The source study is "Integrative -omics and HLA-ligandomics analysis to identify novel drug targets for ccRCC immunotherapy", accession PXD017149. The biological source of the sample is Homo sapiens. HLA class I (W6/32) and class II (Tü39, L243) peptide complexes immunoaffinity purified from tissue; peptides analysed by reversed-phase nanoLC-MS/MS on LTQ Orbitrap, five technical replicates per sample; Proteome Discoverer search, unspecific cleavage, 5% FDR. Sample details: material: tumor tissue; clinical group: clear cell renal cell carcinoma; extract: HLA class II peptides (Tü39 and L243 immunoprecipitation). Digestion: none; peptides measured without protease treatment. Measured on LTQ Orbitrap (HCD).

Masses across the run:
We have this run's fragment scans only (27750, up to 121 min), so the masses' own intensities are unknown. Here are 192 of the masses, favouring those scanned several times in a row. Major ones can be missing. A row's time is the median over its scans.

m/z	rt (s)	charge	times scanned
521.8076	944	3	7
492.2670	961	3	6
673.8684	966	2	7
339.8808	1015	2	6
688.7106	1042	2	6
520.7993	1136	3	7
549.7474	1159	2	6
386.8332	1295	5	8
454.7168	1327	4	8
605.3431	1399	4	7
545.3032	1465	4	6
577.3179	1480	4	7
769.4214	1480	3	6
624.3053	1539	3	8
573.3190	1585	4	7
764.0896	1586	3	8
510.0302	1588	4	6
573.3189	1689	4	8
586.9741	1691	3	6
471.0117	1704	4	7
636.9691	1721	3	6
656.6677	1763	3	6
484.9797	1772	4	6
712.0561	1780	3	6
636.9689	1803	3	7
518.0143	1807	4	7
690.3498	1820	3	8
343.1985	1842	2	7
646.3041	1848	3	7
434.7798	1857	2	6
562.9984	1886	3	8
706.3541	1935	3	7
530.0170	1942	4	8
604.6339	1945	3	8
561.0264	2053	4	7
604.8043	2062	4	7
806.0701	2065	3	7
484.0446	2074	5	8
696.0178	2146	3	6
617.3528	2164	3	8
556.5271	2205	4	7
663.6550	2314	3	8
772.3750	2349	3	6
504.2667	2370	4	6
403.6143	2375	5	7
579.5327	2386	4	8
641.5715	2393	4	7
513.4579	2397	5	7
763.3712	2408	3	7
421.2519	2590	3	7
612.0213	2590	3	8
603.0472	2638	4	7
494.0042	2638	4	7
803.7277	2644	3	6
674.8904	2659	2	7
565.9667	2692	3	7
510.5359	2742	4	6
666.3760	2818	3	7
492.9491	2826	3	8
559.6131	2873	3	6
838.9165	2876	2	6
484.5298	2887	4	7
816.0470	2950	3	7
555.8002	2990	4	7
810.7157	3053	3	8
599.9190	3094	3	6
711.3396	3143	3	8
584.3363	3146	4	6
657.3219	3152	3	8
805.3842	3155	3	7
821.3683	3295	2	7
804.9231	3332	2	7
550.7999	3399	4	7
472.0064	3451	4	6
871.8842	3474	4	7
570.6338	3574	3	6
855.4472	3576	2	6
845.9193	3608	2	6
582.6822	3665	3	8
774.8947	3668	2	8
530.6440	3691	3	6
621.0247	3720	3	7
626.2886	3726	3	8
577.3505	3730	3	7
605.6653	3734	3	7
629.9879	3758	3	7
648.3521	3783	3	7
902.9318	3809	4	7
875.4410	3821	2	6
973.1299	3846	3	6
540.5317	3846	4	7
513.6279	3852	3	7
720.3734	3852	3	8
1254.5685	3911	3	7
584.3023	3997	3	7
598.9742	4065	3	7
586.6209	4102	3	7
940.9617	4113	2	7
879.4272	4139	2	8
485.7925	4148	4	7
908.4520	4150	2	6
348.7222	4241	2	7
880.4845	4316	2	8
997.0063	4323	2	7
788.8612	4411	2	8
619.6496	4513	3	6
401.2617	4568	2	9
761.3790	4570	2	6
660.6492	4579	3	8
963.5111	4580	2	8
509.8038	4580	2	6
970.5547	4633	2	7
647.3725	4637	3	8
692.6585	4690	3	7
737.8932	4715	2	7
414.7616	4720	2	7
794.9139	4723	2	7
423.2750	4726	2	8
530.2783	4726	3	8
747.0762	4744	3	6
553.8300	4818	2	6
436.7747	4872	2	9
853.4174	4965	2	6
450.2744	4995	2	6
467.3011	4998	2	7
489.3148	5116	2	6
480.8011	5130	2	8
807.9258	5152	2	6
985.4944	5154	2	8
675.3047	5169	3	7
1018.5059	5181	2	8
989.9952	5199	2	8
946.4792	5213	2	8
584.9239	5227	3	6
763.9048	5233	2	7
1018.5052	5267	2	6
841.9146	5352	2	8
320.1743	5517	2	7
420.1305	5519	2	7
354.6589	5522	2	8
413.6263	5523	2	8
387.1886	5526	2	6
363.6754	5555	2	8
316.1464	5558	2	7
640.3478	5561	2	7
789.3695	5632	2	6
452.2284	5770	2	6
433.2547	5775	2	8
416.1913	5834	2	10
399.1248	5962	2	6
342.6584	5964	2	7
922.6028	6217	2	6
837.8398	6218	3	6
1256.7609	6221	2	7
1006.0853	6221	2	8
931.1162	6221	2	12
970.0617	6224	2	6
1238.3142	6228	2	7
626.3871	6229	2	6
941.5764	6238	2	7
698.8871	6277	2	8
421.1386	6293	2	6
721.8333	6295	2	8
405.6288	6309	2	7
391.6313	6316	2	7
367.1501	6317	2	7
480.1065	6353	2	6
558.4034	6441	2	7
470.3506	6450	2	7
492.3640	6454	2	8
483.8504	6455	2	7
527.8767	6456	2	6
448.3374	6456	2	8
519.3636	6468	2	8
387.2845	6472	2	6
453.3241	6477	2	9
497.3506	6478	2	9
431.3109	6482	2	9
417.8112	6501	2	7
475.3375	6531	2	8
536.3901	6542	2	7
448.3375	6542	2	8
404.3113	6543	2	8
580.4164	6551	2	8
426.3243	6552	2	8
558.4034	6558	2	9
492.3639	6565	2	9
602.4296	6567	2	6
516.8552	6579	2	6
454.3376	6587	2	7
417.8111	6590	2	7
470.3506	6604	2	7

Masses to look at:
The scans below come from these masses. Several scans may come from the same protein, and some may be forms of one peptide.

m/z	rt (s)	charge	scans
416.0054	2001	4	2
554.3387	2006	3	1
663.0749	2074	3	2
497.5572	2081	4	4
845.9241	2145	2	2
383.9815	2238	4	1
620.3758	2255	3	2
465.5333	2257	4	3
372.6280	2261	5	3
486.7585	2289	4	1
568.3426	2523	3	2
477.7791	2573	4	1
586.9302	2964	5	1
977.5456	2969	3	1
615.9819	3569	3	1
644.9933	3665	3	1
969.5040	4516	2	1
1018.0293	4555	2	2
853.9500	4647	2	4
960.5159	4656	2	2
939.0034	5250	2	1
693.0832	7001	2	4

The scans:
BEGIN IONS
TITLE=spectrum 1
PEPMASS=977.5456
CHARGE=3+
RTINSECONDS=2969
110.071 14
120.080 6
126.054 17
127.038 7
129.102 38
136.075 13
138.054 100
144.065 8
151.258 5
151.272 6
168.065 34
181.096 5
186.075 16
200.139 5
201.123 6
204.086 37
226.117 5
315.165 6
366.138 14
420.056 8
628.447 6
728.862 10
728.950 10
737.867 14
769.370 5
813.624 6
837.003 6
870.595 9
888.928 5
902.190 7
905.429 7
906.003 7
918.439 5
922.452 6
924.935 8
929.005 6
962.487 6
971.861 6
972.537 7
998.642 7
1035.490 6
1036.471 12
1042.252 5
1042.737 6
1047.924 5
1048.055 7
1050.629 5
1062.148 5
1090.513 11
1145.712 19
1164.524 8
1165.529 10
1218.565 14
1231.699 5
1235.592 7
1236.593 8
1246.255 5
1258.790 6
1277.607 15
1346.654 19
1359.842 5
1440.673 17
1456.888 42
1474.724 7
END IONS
Putative IDs:
1. (+42.01)-ADIQTERAYQKQPTIFQNKKRVLL, fairly confident
Protein: Small ribosomal subunit protein uS17 (RPS11, P62280)
Peak labels: 120.080 immonium F; 136.075 immonium Y; 628.447 y5; 728.862 b12-H2O++; 728.950 y12++; 737.867 b12++; 870.595 y7; 971.861 prec-NH3+++; 998.642 y8; 1090.513 b9; 1145.712 y9; 1218.565 b10; 1258.790 y10; 1346.654 b11; 1359.842 y11; 1456.888 y12; 1474.724 b12

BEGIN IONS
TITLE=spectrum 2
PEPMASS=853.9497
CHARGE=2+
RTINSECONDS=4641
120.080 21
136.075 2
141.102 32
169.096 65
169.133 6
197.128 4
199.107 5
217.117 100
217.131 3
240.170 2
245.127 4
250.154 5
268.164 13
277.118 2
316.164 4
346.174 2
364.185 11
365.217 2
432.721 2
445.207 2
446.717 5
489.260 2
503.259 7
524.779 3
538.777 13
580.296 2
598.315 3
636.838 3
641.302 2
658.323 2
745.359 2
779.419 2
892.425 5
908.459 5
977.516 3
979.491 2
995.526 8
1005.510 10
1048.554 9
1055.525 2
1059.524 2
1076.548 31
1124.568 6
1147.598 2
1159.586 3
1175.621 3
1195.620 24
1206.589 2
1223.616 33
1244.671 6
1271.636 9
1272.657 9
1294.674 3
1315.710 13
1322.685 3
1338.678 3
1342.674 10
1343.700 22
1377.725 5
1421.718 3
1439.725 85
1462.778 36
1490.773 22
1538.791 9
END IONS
Putative IDs:
1. APVPAFEGRSFLAFPT, confident
Protein: Agrin (AGRN, O00468)
Peak labels: 120.080 immonium F; 141.102 a2; 169.096 b2; 169.133 internal PV-CO; 197.128 internal PV; 199.107 y2-H2O; 217.117 y2; 217.131 internal FP-CO; 240.170 a3; 245.127 internal FP; 250.154 b3-H2O; 268.164 b3; 277.118 internal FE; 316.164 internal PAF; 346.174 y3-H2O; 364.185 y3; 365.217 b4; 445.207 internal PAFE; 489.260 y9-H2O++; 580.296 b11++; 636.838 b12++; 658.323 internal PAFEGR; 908.459 b9-NH3; 977.516 y9-H2O; 995.526 y9; 1124.568 y10; 1159.586 b11; 1244.671 a12; 1271.636 y11; 1272.657 b12; 1315.710 a13; 1342.674 y12; 1343.700 b13; 1421.718 y13-H2O; 1439.725 y13; 1462.778 a14; 1490.773 b14; 1538.791 y14

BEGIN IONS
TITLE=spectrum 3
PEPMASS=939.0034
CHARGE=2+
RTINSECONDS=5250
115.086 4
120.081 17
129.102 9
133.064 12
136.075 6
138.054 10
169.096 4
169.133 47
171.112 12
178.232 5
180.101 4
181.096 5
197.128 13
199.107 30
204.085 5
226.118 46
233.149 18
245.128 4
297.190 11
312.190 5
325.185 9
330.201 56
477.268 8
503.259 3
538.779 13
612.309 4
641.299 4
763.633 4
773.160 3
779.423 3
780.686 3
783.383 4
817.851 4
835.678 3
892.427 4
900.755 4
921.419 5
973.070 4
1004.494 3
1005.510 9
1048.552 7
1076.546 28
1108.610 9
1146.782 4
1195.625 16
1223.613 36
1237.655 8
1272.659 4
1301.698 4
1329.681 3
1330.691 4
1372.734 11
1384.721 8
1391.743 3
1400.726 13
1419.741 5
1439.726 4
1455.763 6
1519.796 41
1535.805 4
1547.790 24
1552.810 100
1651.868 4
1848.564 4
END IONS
Putative IDs:
1. GAPVPAFEGRSFLAFPTL, confident
Protein: Agrin (AGRN, O00468)
Peak labels: 120.081 immonium F; 169.096 internal AP; 169.133 internal PV-CO; 171.112 internal PT-CO; 181.096 internal PT-H2O; 197.128 internal PV; 199.107 internal PT; 226.118 b3; 233.149 y2; 245.128 internal FP; 297.190 a4; 312.190 y3-H2O; 325.185 b4; 330.201 y3; 477.268 y4; 1108.610 y10; 1237.655 y11; 1301.698 a13; 1329.681 b13; 1330.691 b13 isotope; 1372.734 a14; 1384.721 y12; 1400.726 b14; 1455.763 y13; 1519.796 a15; 1547.790 b15; 1552.810 y14; 1651.868 y15

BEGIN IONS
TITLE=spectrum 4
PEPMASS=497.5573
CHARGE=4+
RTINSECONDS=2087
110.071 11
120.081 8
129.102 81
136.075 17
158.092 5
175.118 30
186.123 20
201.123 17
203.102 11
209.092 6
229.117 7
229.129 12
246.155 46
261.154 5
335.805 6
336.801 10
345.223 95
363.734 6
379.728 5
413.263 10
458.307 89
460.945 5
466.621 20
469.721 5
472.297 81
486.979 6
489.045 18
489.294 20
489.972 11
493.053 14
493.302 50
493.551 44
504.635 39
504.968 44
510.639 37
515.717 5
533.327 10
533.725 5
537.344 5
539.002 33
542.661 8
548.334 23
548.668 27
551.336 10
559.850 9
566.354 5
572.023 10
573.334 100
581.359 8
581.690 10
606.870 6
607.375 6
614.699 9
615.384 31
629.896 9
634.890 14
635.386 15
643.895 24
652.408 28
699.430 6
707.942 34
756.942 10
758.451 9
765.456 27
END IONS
Putative IDs:
1. KVRVWRYLKGKDLVAR, confident
Protein: Agrin (AGRN, O00468)
Peak labels: 136.075 immonium Y; 158.092 y1-NH3; 175.118 y1; 186.123 internal KG; 201.123 internal DL-CO; 229.117 internal DL; 229.129 y2-NH3; 246.155 y2; 345.223 y3; 379.728 y7++; 413.263 b6++; 458.307 y4; 472.297 b11+++; 493.053 prec-H2O++++; 493.302 prec-NH3++++; 493.551 prec-NH3++++ isotope; 510.639 b12+++; 548.334 b13+++; 548.668 b13+++ isotope; 551.336 b8++; 573.334 y5; 581.359 b14+++; 581.690 b14+++ isotope; 606.870 b9-NH3++; 607.375 b9-NH3++ isotope; 615.384 b9++; 634.890 b10-H2O++; 635.386 b10-NH3++; 643.895 b10++; 699.430 b11-NH3++; 707.942 b11++; 756.942 b12-NH3++; 758.451 y7; 765.456 b12++

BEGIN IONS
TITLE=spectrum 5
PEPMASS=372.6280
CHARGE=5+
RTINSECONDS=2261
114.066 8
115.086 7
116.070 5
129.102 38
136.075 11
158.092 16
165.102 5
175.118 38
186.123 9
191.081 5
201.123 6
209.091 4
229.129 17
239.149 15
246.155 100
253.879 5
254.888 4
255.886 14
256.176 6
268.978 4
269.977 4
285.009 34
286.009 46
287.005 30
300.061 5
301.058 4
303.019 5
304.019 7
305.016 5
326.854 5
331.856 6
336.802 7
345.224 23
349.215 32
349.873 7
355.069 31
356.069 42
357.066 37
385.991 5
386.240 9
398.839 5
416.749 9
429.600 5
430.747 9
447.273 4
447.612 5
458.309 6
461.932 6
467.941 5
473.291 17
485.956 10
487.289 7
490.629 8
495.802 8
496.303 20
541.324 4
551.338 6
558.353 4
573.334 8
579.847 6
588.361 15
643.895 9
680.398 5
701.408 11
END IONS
Against scan 4, this peptide measures about 128.10 Da lighter. The peaks in common include scan 4's y1, y2, y3, y4 and y5. Shifted by that mass, divided by the ion's charge: scan 4's b6++ to 349.215 (b5++ here), b8++ to 487.289 (b7++ here), b9++ to 551.338 (b8++ here), b10++ to 579.847 (b9++ here), b11++ to 643.895 (b10++ here).
Putative IDs:
1. VRVWRYLKGKDLVAR, confident
Protein: Agrin (AGRN, O00468)
Peak labels: 136.075 immonium Y; 158.092 y1-NH3; 175.118 y1; 229.129 y2-NH3; 239.149 b2-NH3; 246.155 y2; 256.176 b2; 345.224 y3; 349.215 b5++; 429.600 b10+++; 430.747 b6++; 458.309 y4; 467.941 b11+++; 487.289 b7++; 541.324 b4; 551.338 b8++; 573.334 y5; 579.847 b9++; 643.895 b10++; 680.398 b5-NH3; 701.408 b11++

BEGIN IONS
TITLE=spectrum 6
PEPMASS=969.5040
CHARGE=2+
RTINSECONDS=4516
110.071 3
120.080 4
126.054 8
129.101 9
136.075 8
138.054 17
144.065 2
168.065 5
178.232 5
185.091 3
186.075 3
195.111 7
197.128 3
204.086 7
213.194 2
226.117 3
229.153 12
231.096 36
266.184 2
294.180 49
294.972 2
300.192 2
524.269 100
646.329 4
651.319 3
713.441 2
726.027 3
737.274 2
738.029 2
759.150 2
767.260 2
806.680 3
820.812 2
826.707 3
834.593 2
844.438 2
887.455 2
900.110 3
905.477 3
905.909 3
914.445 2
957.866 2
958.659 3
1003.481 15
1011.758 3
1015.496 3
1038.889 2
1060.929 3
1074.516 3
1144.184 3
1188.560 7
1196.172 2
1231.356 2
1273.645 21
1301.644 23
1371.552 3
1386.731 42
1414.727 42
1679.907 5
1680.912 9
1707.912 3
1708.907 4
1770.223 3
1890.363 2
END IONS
Putative IDs:
1. SSPAFRIEDANLIPPVPD, fairly confident
Protein: Thrombospondin-1 (THBS1, P07996)
Peak labels: 120.080 immonium F; 185.091 internal SP; 195.111 internal PP; 197.128 internal PV; 231.096 y2; 294.180 internal PPV; 524.269 y5; 646.329 b6; 1003.481 b9; 1074.516 b10; 1188.560 b11; 1273.645 a12; 1301.644 b12; 1386.731 a13; 1414.727 b13; 1679.907 a16; 1680.912 a16 isotope; 1707.912 b16; 1708.907 b16 isotope

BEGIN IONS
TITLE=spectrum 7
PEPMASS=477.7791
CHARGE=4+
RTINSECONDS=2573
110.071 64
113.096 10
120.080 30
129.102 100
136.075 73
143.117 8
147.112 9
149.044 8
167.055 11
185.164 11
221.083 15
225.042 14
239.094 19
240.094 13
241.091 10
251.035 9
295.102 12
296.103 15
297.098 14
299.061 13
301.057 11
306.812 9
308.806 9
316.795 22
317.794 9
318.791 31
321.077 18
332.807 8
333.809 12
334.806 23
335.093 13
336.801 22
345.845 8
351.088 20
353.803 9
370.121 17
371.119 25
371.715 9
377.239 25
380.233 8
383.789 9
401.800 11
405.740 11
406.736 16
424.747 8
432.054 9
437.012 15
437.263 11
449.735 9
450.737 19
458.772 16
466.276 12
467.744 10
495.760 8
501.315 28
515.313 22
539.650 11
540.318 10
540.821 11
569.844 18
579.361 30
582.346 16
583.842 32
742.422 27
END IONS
Putative IDs:
1. IVIRRDYLHYIRKY, fairly confident
Protein: Small ribosomal subunit protein uS17 (RPS11, P62280)
Peak labels: 110.071 immonium H; 136.075 immonium Y; 185.164 a2; 371.715 y5++; 377.239 b6++; 458.772 b7++; 466.276 y3; 515.313 b8++; 579.361 y4; 583.842 b9++; 742.422 y5

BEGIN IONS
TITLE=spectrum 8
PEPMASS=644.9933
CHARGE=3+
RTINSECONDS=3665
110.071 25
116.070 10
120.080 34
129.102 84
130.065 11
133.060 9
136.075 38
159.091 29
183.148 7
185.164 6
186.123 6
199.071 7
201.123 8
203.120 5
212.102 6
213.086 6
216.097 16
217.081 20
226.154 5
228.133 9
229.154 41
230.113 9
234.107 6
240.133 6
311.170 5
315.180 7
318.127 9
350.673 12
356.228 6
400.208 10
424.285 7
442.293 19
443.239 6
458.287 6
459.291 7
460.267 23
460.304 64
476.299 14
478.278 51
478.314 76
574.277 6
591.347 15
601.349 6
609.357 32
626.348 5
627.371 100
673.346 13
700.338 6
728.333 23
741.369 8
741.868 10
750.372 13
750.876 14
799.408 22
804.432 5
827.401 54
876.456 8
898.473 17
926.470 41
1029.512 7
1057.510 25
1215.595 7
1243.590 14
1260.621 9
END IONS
Putative IDs:
1. SSSRFYVVMWKQVTQS, fairly confident
Protein: Thrombospondin-1 (THBS1, P07996)
Peak labels: 120.080 immonium F; 136.075 immonium Y; 159.091 immonium W; 216.097 y2-H2O; 217.081 y2-NH3; 234.107 y2; 318.127 y3-NH3; 356.228 internal KQV; 443.239 internal WKQ; 574.277 internal MWKQ; 673.346 y6-NH3; 700.338 a6; 728.333 b6; 741.369 b12-H2O++; 741.868 b12-NH3++; 750.372 b12++; 750.876 b12++ isotope; 799.408 a7; 827.401 b7; 876.456 y7; 898.473 a8; 926.470 b8; 1029.512 a9; 1057.510 b9; 1215.595 a10; 1243.590 b10

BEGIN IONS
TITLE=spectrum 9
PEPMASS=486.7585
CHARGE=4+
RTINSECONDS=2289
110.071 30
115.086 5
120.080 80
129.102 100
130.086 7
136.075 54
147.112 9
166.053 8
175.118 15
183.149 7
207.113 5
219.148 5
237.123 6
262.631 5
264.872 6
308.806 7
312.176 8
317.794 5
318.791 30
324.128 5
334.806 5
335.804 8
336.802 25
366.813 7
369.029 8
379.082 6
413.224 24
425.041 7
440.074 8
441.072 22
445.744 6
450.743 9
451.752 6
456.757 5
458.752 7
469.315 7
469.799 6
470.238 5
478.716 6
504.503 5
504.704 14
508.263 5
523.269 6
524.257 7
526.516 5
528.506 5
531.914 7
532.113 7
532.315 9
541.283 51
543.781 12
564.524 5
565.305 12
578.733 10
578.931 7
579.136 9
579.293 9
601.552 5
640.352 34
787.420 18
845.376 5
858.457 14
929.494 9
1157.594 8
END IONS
Putative IDs:
1. IKADHVSTYAAFVQTHR, confident
Protein: HLA class II histocompatibility antigen, DP alpha 1 chain (HLA-DPA1, P20036)
Peak labels: 110.071 immonium H; 120.080 immonium F; 136.075 immonium Y; 175.118 y1; 207.113 y3++; 262.631 y4-NH3++; 312.176 y2; 324.128 internal ADH; 413.224 y3; 508.263 b9++; 523.269 y4-H2O; 524.257 y4-NH3; 541.283 y4; 543.781 b10++; 565.305 b5; 579.293 b11++; 640.352 y5; 787.420 y6; 858.457 y7; 929.494 y8; 1157.594 b11

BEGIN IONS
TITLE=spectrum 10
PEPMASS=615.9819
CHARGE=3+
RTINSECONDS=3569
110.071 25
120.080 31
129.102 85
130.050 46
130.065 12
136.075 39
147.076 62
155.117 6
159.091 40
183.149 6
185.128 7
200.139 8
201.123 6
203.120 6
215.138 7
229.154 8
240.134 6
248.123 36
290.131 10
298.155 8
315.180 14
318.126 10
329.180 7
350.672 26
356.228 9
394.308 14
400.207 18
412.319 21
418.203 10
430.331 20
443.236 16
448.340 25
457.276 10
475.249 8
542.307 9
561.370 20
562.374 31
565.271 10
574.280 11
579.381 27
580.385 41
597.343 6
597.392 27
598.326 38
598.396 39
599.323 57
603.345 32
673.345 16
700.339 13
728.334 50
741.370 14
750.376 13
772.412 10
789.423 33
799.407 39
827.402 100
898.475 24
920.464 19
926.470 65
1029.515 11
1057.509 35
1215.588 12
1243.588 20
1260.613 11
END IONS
Against scan 8, this peptide measures about 87.03 Da lighter. The peaks in common include that scan's b6, b7, b8, b9, b10 and b12++. Shifted by that mass: that scan's y2 to 147.076 (y1 here), y7 to 789.423 (y6 here).
Putative IDs:
1. SSSRFYVVMWKQVTQ, confident
Protein: Thrombospondin-1 (THBS1, P07996) (or a close relative)
Peak labels: 120.080 immonium F; 130.050 y1-NH3; 136.075 immonium Y; 147.076 y1; 159.091 immonium W; 201.123 internal VT; 248.123 y2; 290.131 internal MW-CO; 315.180 internal WK; 318.126 internal MW; 329.180 y3-H2O; 356.228 internal KQV; 418.203 b4; 443.236 internal WKQ; 457.276 internal KQVT; 475.249 y4; 542.307 internal WKQV; 565.271 b5; 574.280 internal MWKQ; 603.345 y5; 700.339 a6; 728.334 b6; 741.370 b12-H2O++; 750.376 b12++; 789.423 y6; 799.407 a7; 827.402 b7; 898.475 a8; 920.464 y7; 926.470 b8; 1029.515 a9; 1057.509 b9; 1215.588 a10; 1243.588 b10

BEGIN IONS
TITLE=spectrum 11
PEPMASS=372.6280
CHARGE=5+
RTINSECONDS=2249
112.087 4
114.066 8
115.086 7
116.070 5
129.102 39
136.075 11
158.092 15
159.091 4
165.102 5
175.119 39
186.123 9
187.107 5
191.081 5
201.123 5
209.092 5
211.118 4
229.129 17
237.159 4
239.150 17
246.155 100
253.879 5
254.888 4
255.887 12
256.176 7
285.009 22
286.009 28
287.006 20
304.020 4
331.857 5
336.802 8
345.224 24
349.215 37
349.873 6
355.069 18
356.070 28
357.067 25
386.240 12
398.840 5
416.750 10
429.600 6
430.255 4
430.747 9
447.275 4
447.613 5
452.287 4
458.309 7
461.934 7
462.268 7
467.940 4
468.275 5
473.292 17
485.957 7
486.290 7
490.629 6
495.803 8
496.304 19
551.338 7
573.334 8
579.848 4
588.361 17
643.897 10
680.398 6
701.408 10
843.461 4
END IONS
The same precursor as scan 5 and at about the same time. The peaks in common include scan 5's b10+++, b11++, b11+++, y1, y2, y3, y4 and y5.
Putative IDs:
1. VRVWRYLKGKDLVAR, confident
Protein: Agrin (AGRN, O00468)
Peak labels: 112.087 immonium R-NH3; 136.075 immonium Y; 158.092 y1-NH3; 159.091 immonium W; 175.119 y1; 186.123 internal KG; 229.129 y2-NH3; 239.150 b2-NH3; 246.155 y2; 256.176 b2; 345.224 y3; 349.215 b5++; 429.600 b10+++; 430.747 b6++; 458.309 y4; 462.268 internal YLKG; 467.940 b11+++; 468.275 b11+++ isotope; 551.338 b8++; 573.334 y5; 579.848 b9++; 643.897 b10++; 680.398 b5-NH3; 701.408 b11++; 843.461 b6-NH3

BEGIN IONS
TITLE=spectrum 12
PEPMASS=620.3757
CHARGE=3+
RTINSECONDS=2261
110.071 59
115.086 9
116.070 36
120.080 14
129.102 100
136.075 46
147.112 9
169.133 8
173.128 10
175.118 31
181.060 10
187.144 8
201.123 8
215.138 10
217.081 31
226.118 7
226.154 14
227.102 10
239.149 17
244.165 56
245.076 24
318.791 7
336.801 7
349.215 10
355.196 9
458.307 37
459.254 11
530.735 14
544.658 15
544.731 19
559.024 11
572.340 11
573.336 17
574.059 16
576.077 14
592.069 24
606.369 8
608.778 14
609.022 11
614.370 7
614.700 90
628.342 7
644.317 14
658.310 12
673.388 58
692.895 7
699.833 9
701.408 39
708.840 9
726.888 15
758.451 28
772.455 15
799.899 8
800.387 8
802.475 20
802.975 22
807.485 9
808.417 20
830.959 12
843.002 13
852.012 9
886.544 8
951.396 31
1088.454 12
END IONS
The same neutral mass as scan 5, in a different charge state and at about the same time. Shared peaks include scan 5's b5++, b11++, y1, y4 and y5.
Putative IDs:
1. VRVWRYLKGKDLVAR, confident
Protein: Agrin (AGRN, O00468)
Peak labels: 120.080 b2-NH3++; 136.075 immonium Y; 175.118 y1; 239.149 b2-NH3; 349.215 b5++; 458.307 y4; 573.336 y5; 614.370 prec-H2O+++; 614.700 prec-NH3+++; 692.895 b11-NH3++; 701.408 b11++; 758.451 y7; 802.475 y13++; 802.975 y13++ isotope; 807.485 b13++; 843.002 b14++; 886.544 y8
Probably co-isolated: DEYACRVNHVTLSQPK, 3+, precursor 620.64. Ions: 147.112 y1; 244.165 y2; 245.076 b2; 459.254 y4; 572.340 y5; 673.388 y6; 772.455 y7; 951.396 b8; 1088.454 b9

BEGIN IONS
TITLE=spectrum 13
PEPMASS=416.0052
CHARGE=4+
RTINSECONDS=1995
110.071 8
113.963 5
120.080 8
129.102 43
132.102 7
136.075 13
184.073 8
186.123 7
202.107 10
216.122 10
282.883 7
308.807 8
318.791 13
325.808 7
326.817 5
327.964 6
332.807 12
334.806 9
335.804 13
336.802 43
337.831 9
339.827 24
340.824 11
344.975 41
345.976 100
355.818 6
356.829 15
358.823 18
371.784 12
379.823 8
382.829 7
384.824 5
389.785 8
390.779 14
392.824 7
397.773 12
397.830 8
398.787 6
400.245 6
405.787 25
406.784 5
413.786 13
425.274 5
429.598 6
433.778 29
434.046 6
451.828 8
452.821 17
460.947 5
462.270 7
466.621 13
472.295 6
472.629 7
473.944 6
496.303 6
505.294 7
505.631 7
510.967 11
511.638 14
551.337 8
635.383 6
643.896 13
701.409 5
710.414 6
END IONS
Against scan 4, this peptide measures about 326.21 Da lighter. Shared peaks include that scan's b8++, b10++ and b11+++. Moved by the same mass: scan 4's y4 to 132.102 (y1 here).
Putative IDs:
1. KVRVWRYLKGKDL, fairly confident
Protein: Agrin (AGRN, O00468)
Peak labels: 132.102 y1; 136.075 immonium Y; 429.598 b10+++; 472.295 b11+++; 472.629 b11+++ isotope; 511.638 y12+++; 551.337 b8++; 635.383 b10-NH3++; 643.896 b10++

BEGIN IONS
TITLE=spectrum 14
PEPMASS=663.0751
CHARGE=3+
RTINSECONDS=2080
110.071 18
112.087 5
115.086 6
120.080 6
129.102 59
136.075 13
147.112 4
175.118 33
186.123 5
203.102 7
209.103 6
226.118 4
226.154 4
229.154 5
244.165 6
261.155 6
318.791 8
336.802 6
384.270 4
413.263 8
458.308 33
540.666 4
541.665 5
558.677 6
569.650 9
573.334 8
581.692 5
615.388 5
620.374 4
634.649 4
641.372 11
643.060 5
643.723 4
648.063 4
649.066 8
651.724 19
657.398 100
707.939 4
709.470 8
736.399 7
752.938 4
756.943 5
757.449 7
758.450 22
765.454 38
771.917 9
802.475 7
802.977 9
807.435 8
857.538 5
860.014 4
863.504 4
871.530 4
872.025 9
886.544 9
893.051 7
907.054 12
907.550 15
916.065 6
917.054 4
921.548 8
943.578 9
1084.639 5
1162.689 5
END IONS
Same neutral mass as scan 4, at another charge and at about the same time. Recurring here: scan 4's b6++, b9++, b11++, b12++, y1, y4, y5 and y7.
Putative IDs:
1. KVRVWRYLKGKDLVAR, confident
Protein: Agrin (AGRN, O00468)
Peak labels: 112.087 immonium R-NH3; 136.075 immonium Y; 175.118 y1; 186.123 internal KG; 384.270 b3; 413.263 b6++; 458.308 y4; 573.334 y5; 615.388 b9++; 620.374 y15+++; 657.398 prec-NH3+++; 707.939 b11++; 752.938 y12++; 756.943 b12-NH3++; 757.449 b12-NH3++ isotope; 758.450 y7; 765.454 b12++; 802.475 y13++; 802.977 y13++ isotope; 871.530 b14++; 886.544 y8; 907.054 b15++; 907.550 b15++ isotope; 921.548 y15-NH3++; 1084.639 b8-NH3; 1162.689 y10

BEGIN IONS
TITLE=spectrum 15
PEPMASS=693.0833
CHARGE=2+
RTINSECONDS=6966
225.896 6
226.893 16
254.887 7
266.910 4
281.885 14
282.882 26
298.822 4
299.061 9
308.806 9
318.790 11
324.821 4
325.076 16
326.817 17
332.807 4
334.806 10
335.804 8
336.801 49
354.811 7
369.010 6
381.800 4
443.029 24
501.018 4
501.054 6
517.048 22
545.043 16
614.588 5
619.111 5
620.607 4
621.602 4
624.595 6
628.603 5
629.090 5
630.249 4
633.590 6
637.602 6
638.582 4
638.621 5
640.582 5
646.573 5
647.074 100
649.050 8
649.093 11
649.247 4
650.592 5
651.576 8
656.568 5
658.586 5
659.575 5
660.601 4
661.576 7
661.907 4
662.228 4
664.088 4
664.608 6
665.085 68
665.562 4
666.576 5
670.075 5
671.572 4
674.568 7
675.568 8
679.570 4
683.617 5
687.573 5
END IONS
Putative IDs: unidentified

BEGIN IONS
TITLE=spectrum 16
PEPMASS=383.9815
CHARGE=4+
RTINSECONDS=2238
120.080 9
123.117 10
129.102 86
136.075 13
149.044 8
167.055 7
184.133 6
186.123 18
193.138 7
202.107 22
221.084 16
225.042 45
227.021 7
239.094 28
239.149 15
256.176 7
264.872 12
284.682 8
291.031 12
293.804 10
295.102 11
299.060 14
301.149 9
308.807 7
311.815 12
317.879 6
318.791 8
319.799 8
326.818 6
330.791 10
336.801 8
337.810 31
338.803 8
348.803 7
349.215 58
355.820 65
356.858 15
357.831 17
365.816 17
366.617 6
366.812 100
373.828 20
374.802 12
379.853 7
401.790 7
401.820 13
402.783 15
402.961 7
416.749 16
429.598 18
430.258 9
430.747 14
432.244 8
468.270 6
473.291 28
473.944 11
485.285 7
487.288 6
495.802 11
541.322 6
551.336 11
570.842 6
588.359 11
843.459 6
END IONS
Relative to scan 5, the neutral mass is about 326.21 Da lighter. Recurring here: that scan's b2, b4, b5++, b6++, b7++, b8++ and b10+++.
Putative IDs:
1. VRVWRYLKGKDL, confident
Protein: Agrin (AGRN, O00468)
Peak labels: 120.080 b2-NH3++; 136.075 immonium Y; 239.149 b2-NH3; 256.176 b2; 349.215 b5++; 429.598 b10+++; 430.747 b6++; 432.244 y4; 487.288 b7++; 541.322 b4; 551.336 b8++; 570.842 b9-H2O++; 843.459 b6-NH3

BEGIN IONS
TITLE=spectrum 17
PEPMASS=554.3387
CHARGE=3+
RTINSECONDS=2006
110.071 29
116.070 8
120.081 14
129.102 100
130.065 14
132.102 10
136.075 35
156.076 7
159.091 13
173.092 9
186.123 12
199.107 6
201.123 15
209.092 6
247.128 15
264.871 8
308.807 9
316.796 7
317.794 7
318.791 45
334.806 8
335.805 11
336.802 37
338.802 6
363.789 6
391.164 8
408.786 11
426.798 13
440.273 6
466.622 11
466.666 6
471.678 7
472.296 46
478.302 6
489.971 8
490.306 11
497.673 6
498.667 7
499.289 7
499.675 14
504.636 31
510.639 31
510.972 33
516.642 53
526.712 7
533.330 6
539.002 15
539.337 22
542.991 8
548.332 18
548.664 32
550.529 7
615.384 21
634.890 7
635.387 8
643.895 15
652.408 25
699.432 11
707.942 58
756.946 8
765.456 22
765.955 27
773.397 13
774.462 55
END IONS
Relative to scan 4, the neutral mass is about 326.21 Da lighter. Shared peaks include that scan's b9++, b10++, b11++ and b12++. Moved by the same mass: scan 4's y4 to 132.102 (y1 here), y5 to 247.128 (y2 here).
Putative IDs:
1. KVRVWRYLKGKDL, fairly confident
Protein: Agrin (AGRN, O00468)
Peak labels: 132.102 y1; 136.075 immonium Y; 159.091 immonium W; 247.128 y2; 548.332 prec-H2O+++; 548.664 prec-NH3+++; 615.384 b9++; 634.890 b10-H2O++; 635.387 b10-NH3++; 643.895 b10++; 699.432 b11-NH3++; 707.942 b11++; 756.946 b12-NH3++; 765.456 b12++; 765.955 b12++ isotope

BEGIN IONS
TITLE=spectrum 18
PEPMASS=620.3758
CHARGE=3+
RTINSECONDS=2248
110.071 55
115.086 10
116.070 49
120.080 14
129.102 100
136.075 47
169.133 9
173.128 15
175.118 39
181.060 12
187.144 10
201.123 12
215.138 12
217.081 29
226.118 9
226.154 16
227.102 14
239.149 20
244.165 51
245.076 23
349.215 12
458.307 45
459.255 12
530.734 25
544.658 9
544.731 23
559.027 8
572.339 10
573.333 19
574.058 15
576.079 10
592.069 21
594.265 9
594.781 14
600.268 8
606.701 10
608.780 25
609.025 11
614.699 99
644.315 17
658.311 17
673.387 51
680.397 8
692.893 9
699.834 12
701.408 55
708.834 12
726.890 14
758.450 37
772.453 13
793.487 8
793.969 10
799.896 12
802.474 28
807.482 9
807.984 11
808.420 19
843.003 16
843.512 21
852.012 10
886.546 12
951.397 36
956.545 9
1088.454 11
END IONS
Same precursor as scan 12 and at about the same time. Recurring here: that scan's b13++, b14++, y1, y4, y5, y7, y8 and y13++.
Putative IDs:
1. VRVWRYLKGKDLVAR, confident
Protein: Agrin (AGRN, O00468)
Peak labels: 120.080 b2-NH3++; 136.075 immonium Y; 175.118 y1; 239.149 b2-NH3; 349.215 b5++; 458.307 y4; 573.333 y5; 614.699 prec-NH3+++; 680.397 b5-NH3; 692.893 b11-NH3++; 701.408 b11++; 758.450 y7; 802.474 y13++; 807.482 b13++; 807.984 b13++ isotope; 843.003 b14++; 886.546 y8; 956.545 b7-NH3
Probably co-isolated: DEYACRVNHVTLSQPK, 3+, precursor 620.64. Ions: 244.165 y2; 245.076 b2; 459.255 y4; 572.339 y5; 673.387 y6; 772.453 y7; 951.397 b8; 1088.454 b9

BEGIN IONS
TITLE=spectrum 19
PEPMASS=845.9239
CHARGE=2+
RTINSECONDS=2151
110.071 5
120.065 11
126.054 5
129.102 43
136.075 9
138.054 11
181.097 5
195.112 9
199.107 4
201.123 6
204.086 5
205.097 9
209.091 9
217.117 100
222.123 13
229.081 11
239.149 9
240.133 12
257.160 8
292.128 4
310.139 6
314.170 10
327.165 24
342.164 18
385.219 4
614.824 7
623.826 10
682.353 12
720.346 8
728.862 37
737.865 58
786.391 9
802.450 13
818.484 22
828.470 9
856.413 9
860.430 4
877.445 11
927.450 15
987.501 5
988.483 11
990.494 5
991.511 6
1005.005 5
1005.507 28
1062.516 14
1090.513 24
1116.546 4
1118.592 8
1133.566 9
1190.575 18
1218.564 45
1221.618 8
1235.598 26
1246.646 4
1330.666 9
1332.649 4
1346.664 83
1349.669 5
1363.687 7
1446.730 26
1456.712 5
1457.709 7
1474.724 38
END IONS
Compared with scan 1, this peptide measures about 1239.78 Da lighter. Recurring here: scan 1's b9, b10, b11, b12 and b12++. Shifted by that mass: scan 1's y11 to 120.065 (y1 here).
Putative IDs:
1. (+42.01)-ADIQTERAYQKQPT, confident
Protein: Small ribosomal subunit protein uS17 (RPS11, P62280)
Peak labels: 120.065 y1; 136.075 immonium Y; 199.107 y2-H2O; 217.117 y2; 229.081 b2; 257.160 internal QK; 292.128 internal YQ; 314.170 a3; 327.165 y3-H2O; 342.164 b3; 385.219 internal QKQ; 728.862 b12-H2O++; 737.865 b12++; 786.391 b13++; 856.413 b7; 927.450 b8; 1062.516 a9; 1090.513 b9; 1190.575 a10; 1218.564 b10; 1221.618 y10; 1332.649 y11-NH3; 1346.664 b11; 1349.669 y11; 1446.730 a12; 1456.712 b12-H2O; 1457.709 b12-NH3; 1474.724 b12

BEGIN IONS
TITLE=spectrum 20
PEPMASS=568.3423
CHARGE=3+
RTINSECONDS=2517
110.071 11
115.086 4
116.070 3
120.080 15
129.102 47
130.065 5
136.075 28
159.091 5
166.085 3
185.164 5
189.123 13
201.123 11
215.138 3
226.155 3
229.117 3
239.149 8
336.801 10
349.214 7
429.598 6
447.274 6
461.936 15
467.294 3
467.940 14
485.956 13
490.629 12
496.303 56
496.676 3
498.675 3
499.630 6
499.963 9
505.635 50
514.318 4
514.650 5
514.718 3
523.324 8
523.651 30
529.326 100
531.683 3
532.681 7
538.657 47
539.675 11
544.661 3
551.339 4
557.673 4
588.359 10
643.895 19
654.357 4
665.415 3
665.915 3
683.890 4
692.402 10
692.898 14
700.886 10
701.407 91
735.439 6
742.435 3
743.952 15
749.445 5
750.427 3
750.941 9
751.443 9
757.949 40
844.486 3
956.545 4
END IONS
Compared with scan 5, this peptide measures about 156.10 Da lighter. Recurring here: that scan's b5++, b8++, b10++ and b11++. Shifted by that mass: that scan's y3 to 189.123 (y2 here).
Putative IDs:
1. VRVWRYLKGKDLVA, fairly confident
Protein: Agrin (AGRN, O00468)
Peak labels: 120.080 b2-NH3++; 136.075 immonium Y; 159.091 immonium W; 189.123 y2; 239.149 b2-NH3; 349.214 b5++; 551.339 b8++; 643.895 b10++; 692.402 b11-H2O++; 692.898 b11-NH3++; 701.407 b11++; 757.949 b12++; 956.545 b7-NH3

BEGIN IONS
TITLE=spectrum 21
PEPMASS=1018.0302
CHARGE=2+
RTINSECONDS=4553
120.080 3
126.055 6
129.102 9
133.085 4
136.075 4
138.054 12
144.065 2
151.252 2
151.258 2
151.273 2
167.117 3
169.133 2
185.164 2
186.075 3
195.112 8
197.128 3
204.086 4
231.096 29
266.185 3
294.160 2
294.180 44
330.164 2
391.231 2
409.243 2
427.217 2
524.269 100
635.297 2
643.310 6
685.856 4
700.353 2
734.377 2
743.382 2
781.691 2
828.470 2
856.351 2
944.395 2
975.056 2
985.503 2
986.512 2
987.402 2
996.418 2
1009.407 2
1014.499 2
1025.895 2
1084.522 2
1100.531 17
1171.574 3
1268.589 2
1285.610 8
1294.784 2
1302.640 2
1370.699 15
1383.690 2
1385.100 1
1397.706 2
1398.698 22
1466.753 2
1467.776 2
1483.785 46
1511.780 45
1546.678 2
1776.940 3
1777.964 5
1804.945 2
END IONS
Against scan 6, the neutral mass is about 97.05 Da heavier. The peaks in common include scan 6's y2 and y5. Moved by the same mass: that scan's b6 to 743.382 (b7 here), b9 to 1100.531 (b10 here), b10 to 1171.574 (b11 here), b11 to 1285.610 (b12 here), b12 to 1398.698 (b13 here).
Putative IDs:
1. PSSPAFRIEDANLIPPVPD, confident
Protein: Thrombospondin-1 (THBS1, P07996)
Peak labels: 120.080 immonium F; 167.117 internal PP-CO; 169.133 internal PV-CO; 195.112 internal PP; 197.128 internal PV; 231.096 y2; 294.180 internal PPV; 330.164 y3; 391.231 internal PPVP; 427.217 y4; 524.269 y5; 643.310 b12++; 743.382 b7; 985.503 b9; 1100.531 b10; 1171.574 b11; 1268.589 b12-NH3; 1285.610 b12; 1370.699 a13; 1398.698 b13; 1483.785 a14; 1511.780 b14; 1804.945 b17

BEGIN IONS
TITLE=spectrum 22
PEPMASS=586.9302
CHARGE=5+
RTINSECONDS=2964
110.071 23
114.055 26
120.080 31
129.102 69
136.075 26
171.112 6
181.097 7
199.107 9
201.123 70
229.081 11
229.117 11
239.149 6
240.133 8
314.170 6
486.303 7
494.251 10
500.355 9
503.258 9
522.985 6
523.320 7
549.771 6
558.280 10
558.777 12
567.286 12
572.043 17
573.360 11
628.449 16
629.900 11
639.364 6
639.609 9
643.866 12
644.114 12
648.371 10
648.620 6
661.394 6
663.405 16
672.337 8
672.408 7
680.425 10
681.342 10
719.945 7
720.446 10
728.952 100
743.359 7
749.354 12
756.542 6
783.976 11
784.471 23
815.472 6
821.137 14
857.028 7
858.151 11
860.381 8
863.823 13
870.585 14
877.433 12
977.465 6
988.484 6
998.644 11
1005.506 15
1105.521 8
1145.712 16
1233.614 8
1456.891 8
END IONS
Same neutral mass as scan 1, at another charge and at about the same time. Shared peaks include scan 1's y5, y7, y8, y9, y12 and y12++.
Putative IDs:
1. (+42.01)-ADIQTERAYQKQPTIFQNKKRVLL, confident
Protein: Small ribosomal subunit protein uS17 (RPS11, P62280)
Peak labels: 114.055 b1; 120.080 immonium F; 136.075 immonium Y; 171.112 internal PT-CO; 181.097 internal PT-H2O; 199.107 internal PT; 201.123 internal DI-CO; 229.081 b2; 229.117 internal DI; 314.170 a3; 486.303 y12+++; 500.355 y4; 503.258 internal IFQN; 558.280 b14+++; 573.360 y9++; 628.449 y5; 629.900 y10++; 680.425 y11++; 719.945 y12-H2O++; 720.446 y12-H2O++ isotope; 728.952 y12++; 756.542 y6; 783.976 y13-H2O++; 784.471 y13-NH3++; 821.137 y20+++; 857.028 y14++; 863.823 y21+++; 870.585 y7; 998.644 y8; 1145.712 y9; 1456.891 y12

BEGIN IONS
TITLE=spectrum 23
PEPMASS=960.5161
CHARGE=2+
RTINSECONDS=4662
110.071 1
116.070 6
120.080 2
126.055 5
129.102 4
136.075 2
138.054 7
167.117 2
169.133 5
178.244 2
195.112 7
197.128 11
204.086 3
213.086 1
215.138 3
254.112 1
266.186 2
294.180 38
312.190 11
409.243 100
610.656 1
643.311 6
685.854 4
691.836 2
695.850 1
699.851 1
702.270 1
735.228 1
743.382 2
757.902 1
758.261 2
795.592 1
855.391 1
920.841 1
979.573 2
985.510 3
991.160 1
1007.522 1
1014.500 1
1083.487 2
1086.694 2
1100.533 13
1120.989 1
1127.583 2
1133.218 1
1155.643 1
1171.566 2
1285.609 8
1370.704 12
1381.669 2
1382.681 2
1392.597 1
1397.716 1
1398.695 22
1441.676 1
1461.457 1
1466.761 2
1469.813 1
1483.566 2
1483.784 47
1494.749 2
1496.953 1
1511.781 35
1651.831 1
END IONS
Compared with scan 21, this peptide measures about 115.03 Da lighter. The peaks in common include that scan's b7, b9, b10, b11, b12, b12++, b13 and b14. Moved by the same mass: that scan's y2 to 116.070 (y1 here), y3 to 215.138 (y2 here), y4 to 312.190 (y3 here), y5 to 409.243 (y4 here).
Putative IDs:
1. PSSPAFRIEDANLIPPVP, confident
Protein: Thrombospondin-1 (THBS1, P07996)
Peak labels: 116.070 y1; 120.080 immonium F; 167.117 internal PP-CO; 195.112 internal PP; 197.128 y2-H2O; 215.138 y2; 254.112 b3-H2O; 294.180 y3-H2O; 312.190 y3; 409.243 y4; 643.311 b12++; 699.851 b13++; 743.382 b7; 985.510 b9; 1100.533 b10; 1171.566 b11; 1285.609 b12; 1370.704 a13; 1381.669 b13-NH3; 1382.681 b13-NH3 isotope; 1398.695 b13; 1483.784 a14; 1494.749 b14-NH3; 1511.781 b14

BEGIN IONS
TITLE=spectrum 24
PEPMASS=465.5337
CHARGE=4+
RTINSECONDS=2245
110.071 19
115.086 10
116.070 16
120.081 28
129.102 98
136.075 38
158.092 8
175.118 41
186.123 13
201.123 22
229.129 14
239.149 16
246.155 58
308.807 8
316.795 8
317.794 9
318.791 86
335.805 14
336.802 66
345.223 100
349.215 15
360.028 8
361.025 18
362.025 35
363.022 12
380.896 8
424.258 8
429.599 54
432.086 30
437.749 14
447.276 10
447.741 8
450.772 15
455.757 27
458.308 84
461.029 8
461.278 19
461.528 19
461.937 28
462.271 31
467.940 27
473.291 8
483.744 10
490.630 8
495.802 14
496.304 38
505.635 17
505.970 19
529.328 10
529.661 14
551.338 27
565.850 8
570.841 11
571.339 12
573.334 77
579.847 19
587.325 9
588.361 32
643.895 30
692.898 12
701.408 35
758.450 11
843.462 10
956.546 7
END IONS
The same neutral mass as scan 18, at another charge and at about the same time. The peaks in common include that scan's b5++, b11++, y1, y4, y5 and y7.
Putative IDs:
1. VRVWRYLKGKDLVAR, confident
Protein: Agrin (AGRN, O00468)
Peak labels: 120.081 b2-NH3++; 136.075 immonium Y; 158.092 y1-NH3; 175.118 y1; 186.123 internal KG; 229.129 y2-NH3; 239.149 b2-NH3; 246.155 y2; 345.223 y3; 349.215 b5++; 429.599 b10+++; 458.308 y4; 461.029 prec-H2O++++; 461.278 prec-NH3++++; 461.528 prec-NH3++++ isotope; 462.271 internal YLKG; 467.940 b11+++; 505.635 b12+++; 505.970 b12+++ isotope; 551.338 b8++; 570.841 b9-H2O++; 571.339 b9-NH3++; 573.334 y5; 579.847 b9++; 643.895 b10++; 692.898 b11-NH3++; 701.408 b11++; 758.450 y7; 843.462 b6-NH3; 956.546 b7-NH3

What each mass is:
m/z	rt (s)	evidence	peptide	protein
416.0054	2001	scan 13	KVRVWRYLKGKDL	AGRN
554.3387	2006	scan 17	KVRVWRYLKGKDL	AGRN
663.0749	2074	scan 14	KVRVWRYLKGKDLVAR	AGRN
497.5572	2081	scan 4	KVRVWRYLKGKDLVAR	AGRN
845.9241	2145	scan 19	(+42.01)-ADIQTERAYQKQPT	RPS11
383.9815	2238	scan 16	VRVWRYLKGKDL	AGRN
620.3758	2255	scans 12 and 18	VRVWRYLKGKDLVAR	AGRN
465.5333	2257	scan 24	VRVWRYLKGKDLVAR	AGRN
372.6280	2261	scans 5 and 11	VRVWRYLKGKDLVAR	AGRN
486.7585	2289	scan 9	IKADHVSTYAAFVQTHR	HLA-DPA1
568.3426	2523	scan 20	VRVWRYLKGKDLVA	AGRN
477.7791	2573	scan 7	IVIRRDYLHYIRKY	RPS11
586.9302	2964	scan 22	(+42.01)-ADIQTERAYQKQPTIFQNKKRVLL	RPS11
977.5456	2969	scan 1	(+42.01)-ADIQTERAYQKQPTIFQNKKRVLL	RPS11
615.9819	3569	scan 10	SSSRFYVVMWKQVTQ	THBS1 (or a close relative)
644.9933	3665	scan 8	SSSRFYVVMWKQVTQS	THBS1
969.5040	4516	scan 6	SSPAFRIEDANLIPPVPD	THBS1
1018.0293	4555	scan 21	PSSPAFRIEDANLIPPVPD	THBS1
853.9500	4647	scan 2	APVPAFEGRSFLAFPT	AGRN
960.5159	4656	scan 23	PSSPAFRIEDANLIPPVP	THBS1
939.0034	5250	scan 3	GAPVPAFEGRSFLAFPTL	AGRN
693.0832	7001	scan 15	not assigned	-

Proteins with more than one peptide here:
- Scans 1, 7, 19 and 22: 3 peptides of Small ribosomal subunit protein uS17 (RPS11, P62280). These scans cover residues 2-25 and 86-99 of its 158 residues.
- Scans 2, 3, 4, 5, 11, 12, 13, 14, 16, 17, 18, 20 and 24: 7 peptides of Agrin (AGRN, O00468). These scans cover residues 67-82 and 1371-1388 of its 2068 residues.
- Scans 6, 8, 10, 21 and 23: 5 peptides of Thrombospondin-1 (THBS1, P07996). These scans cover residues 54-72 and 1031-1046 of its 1170 residues. 1 of the peptides could also come from a close relative.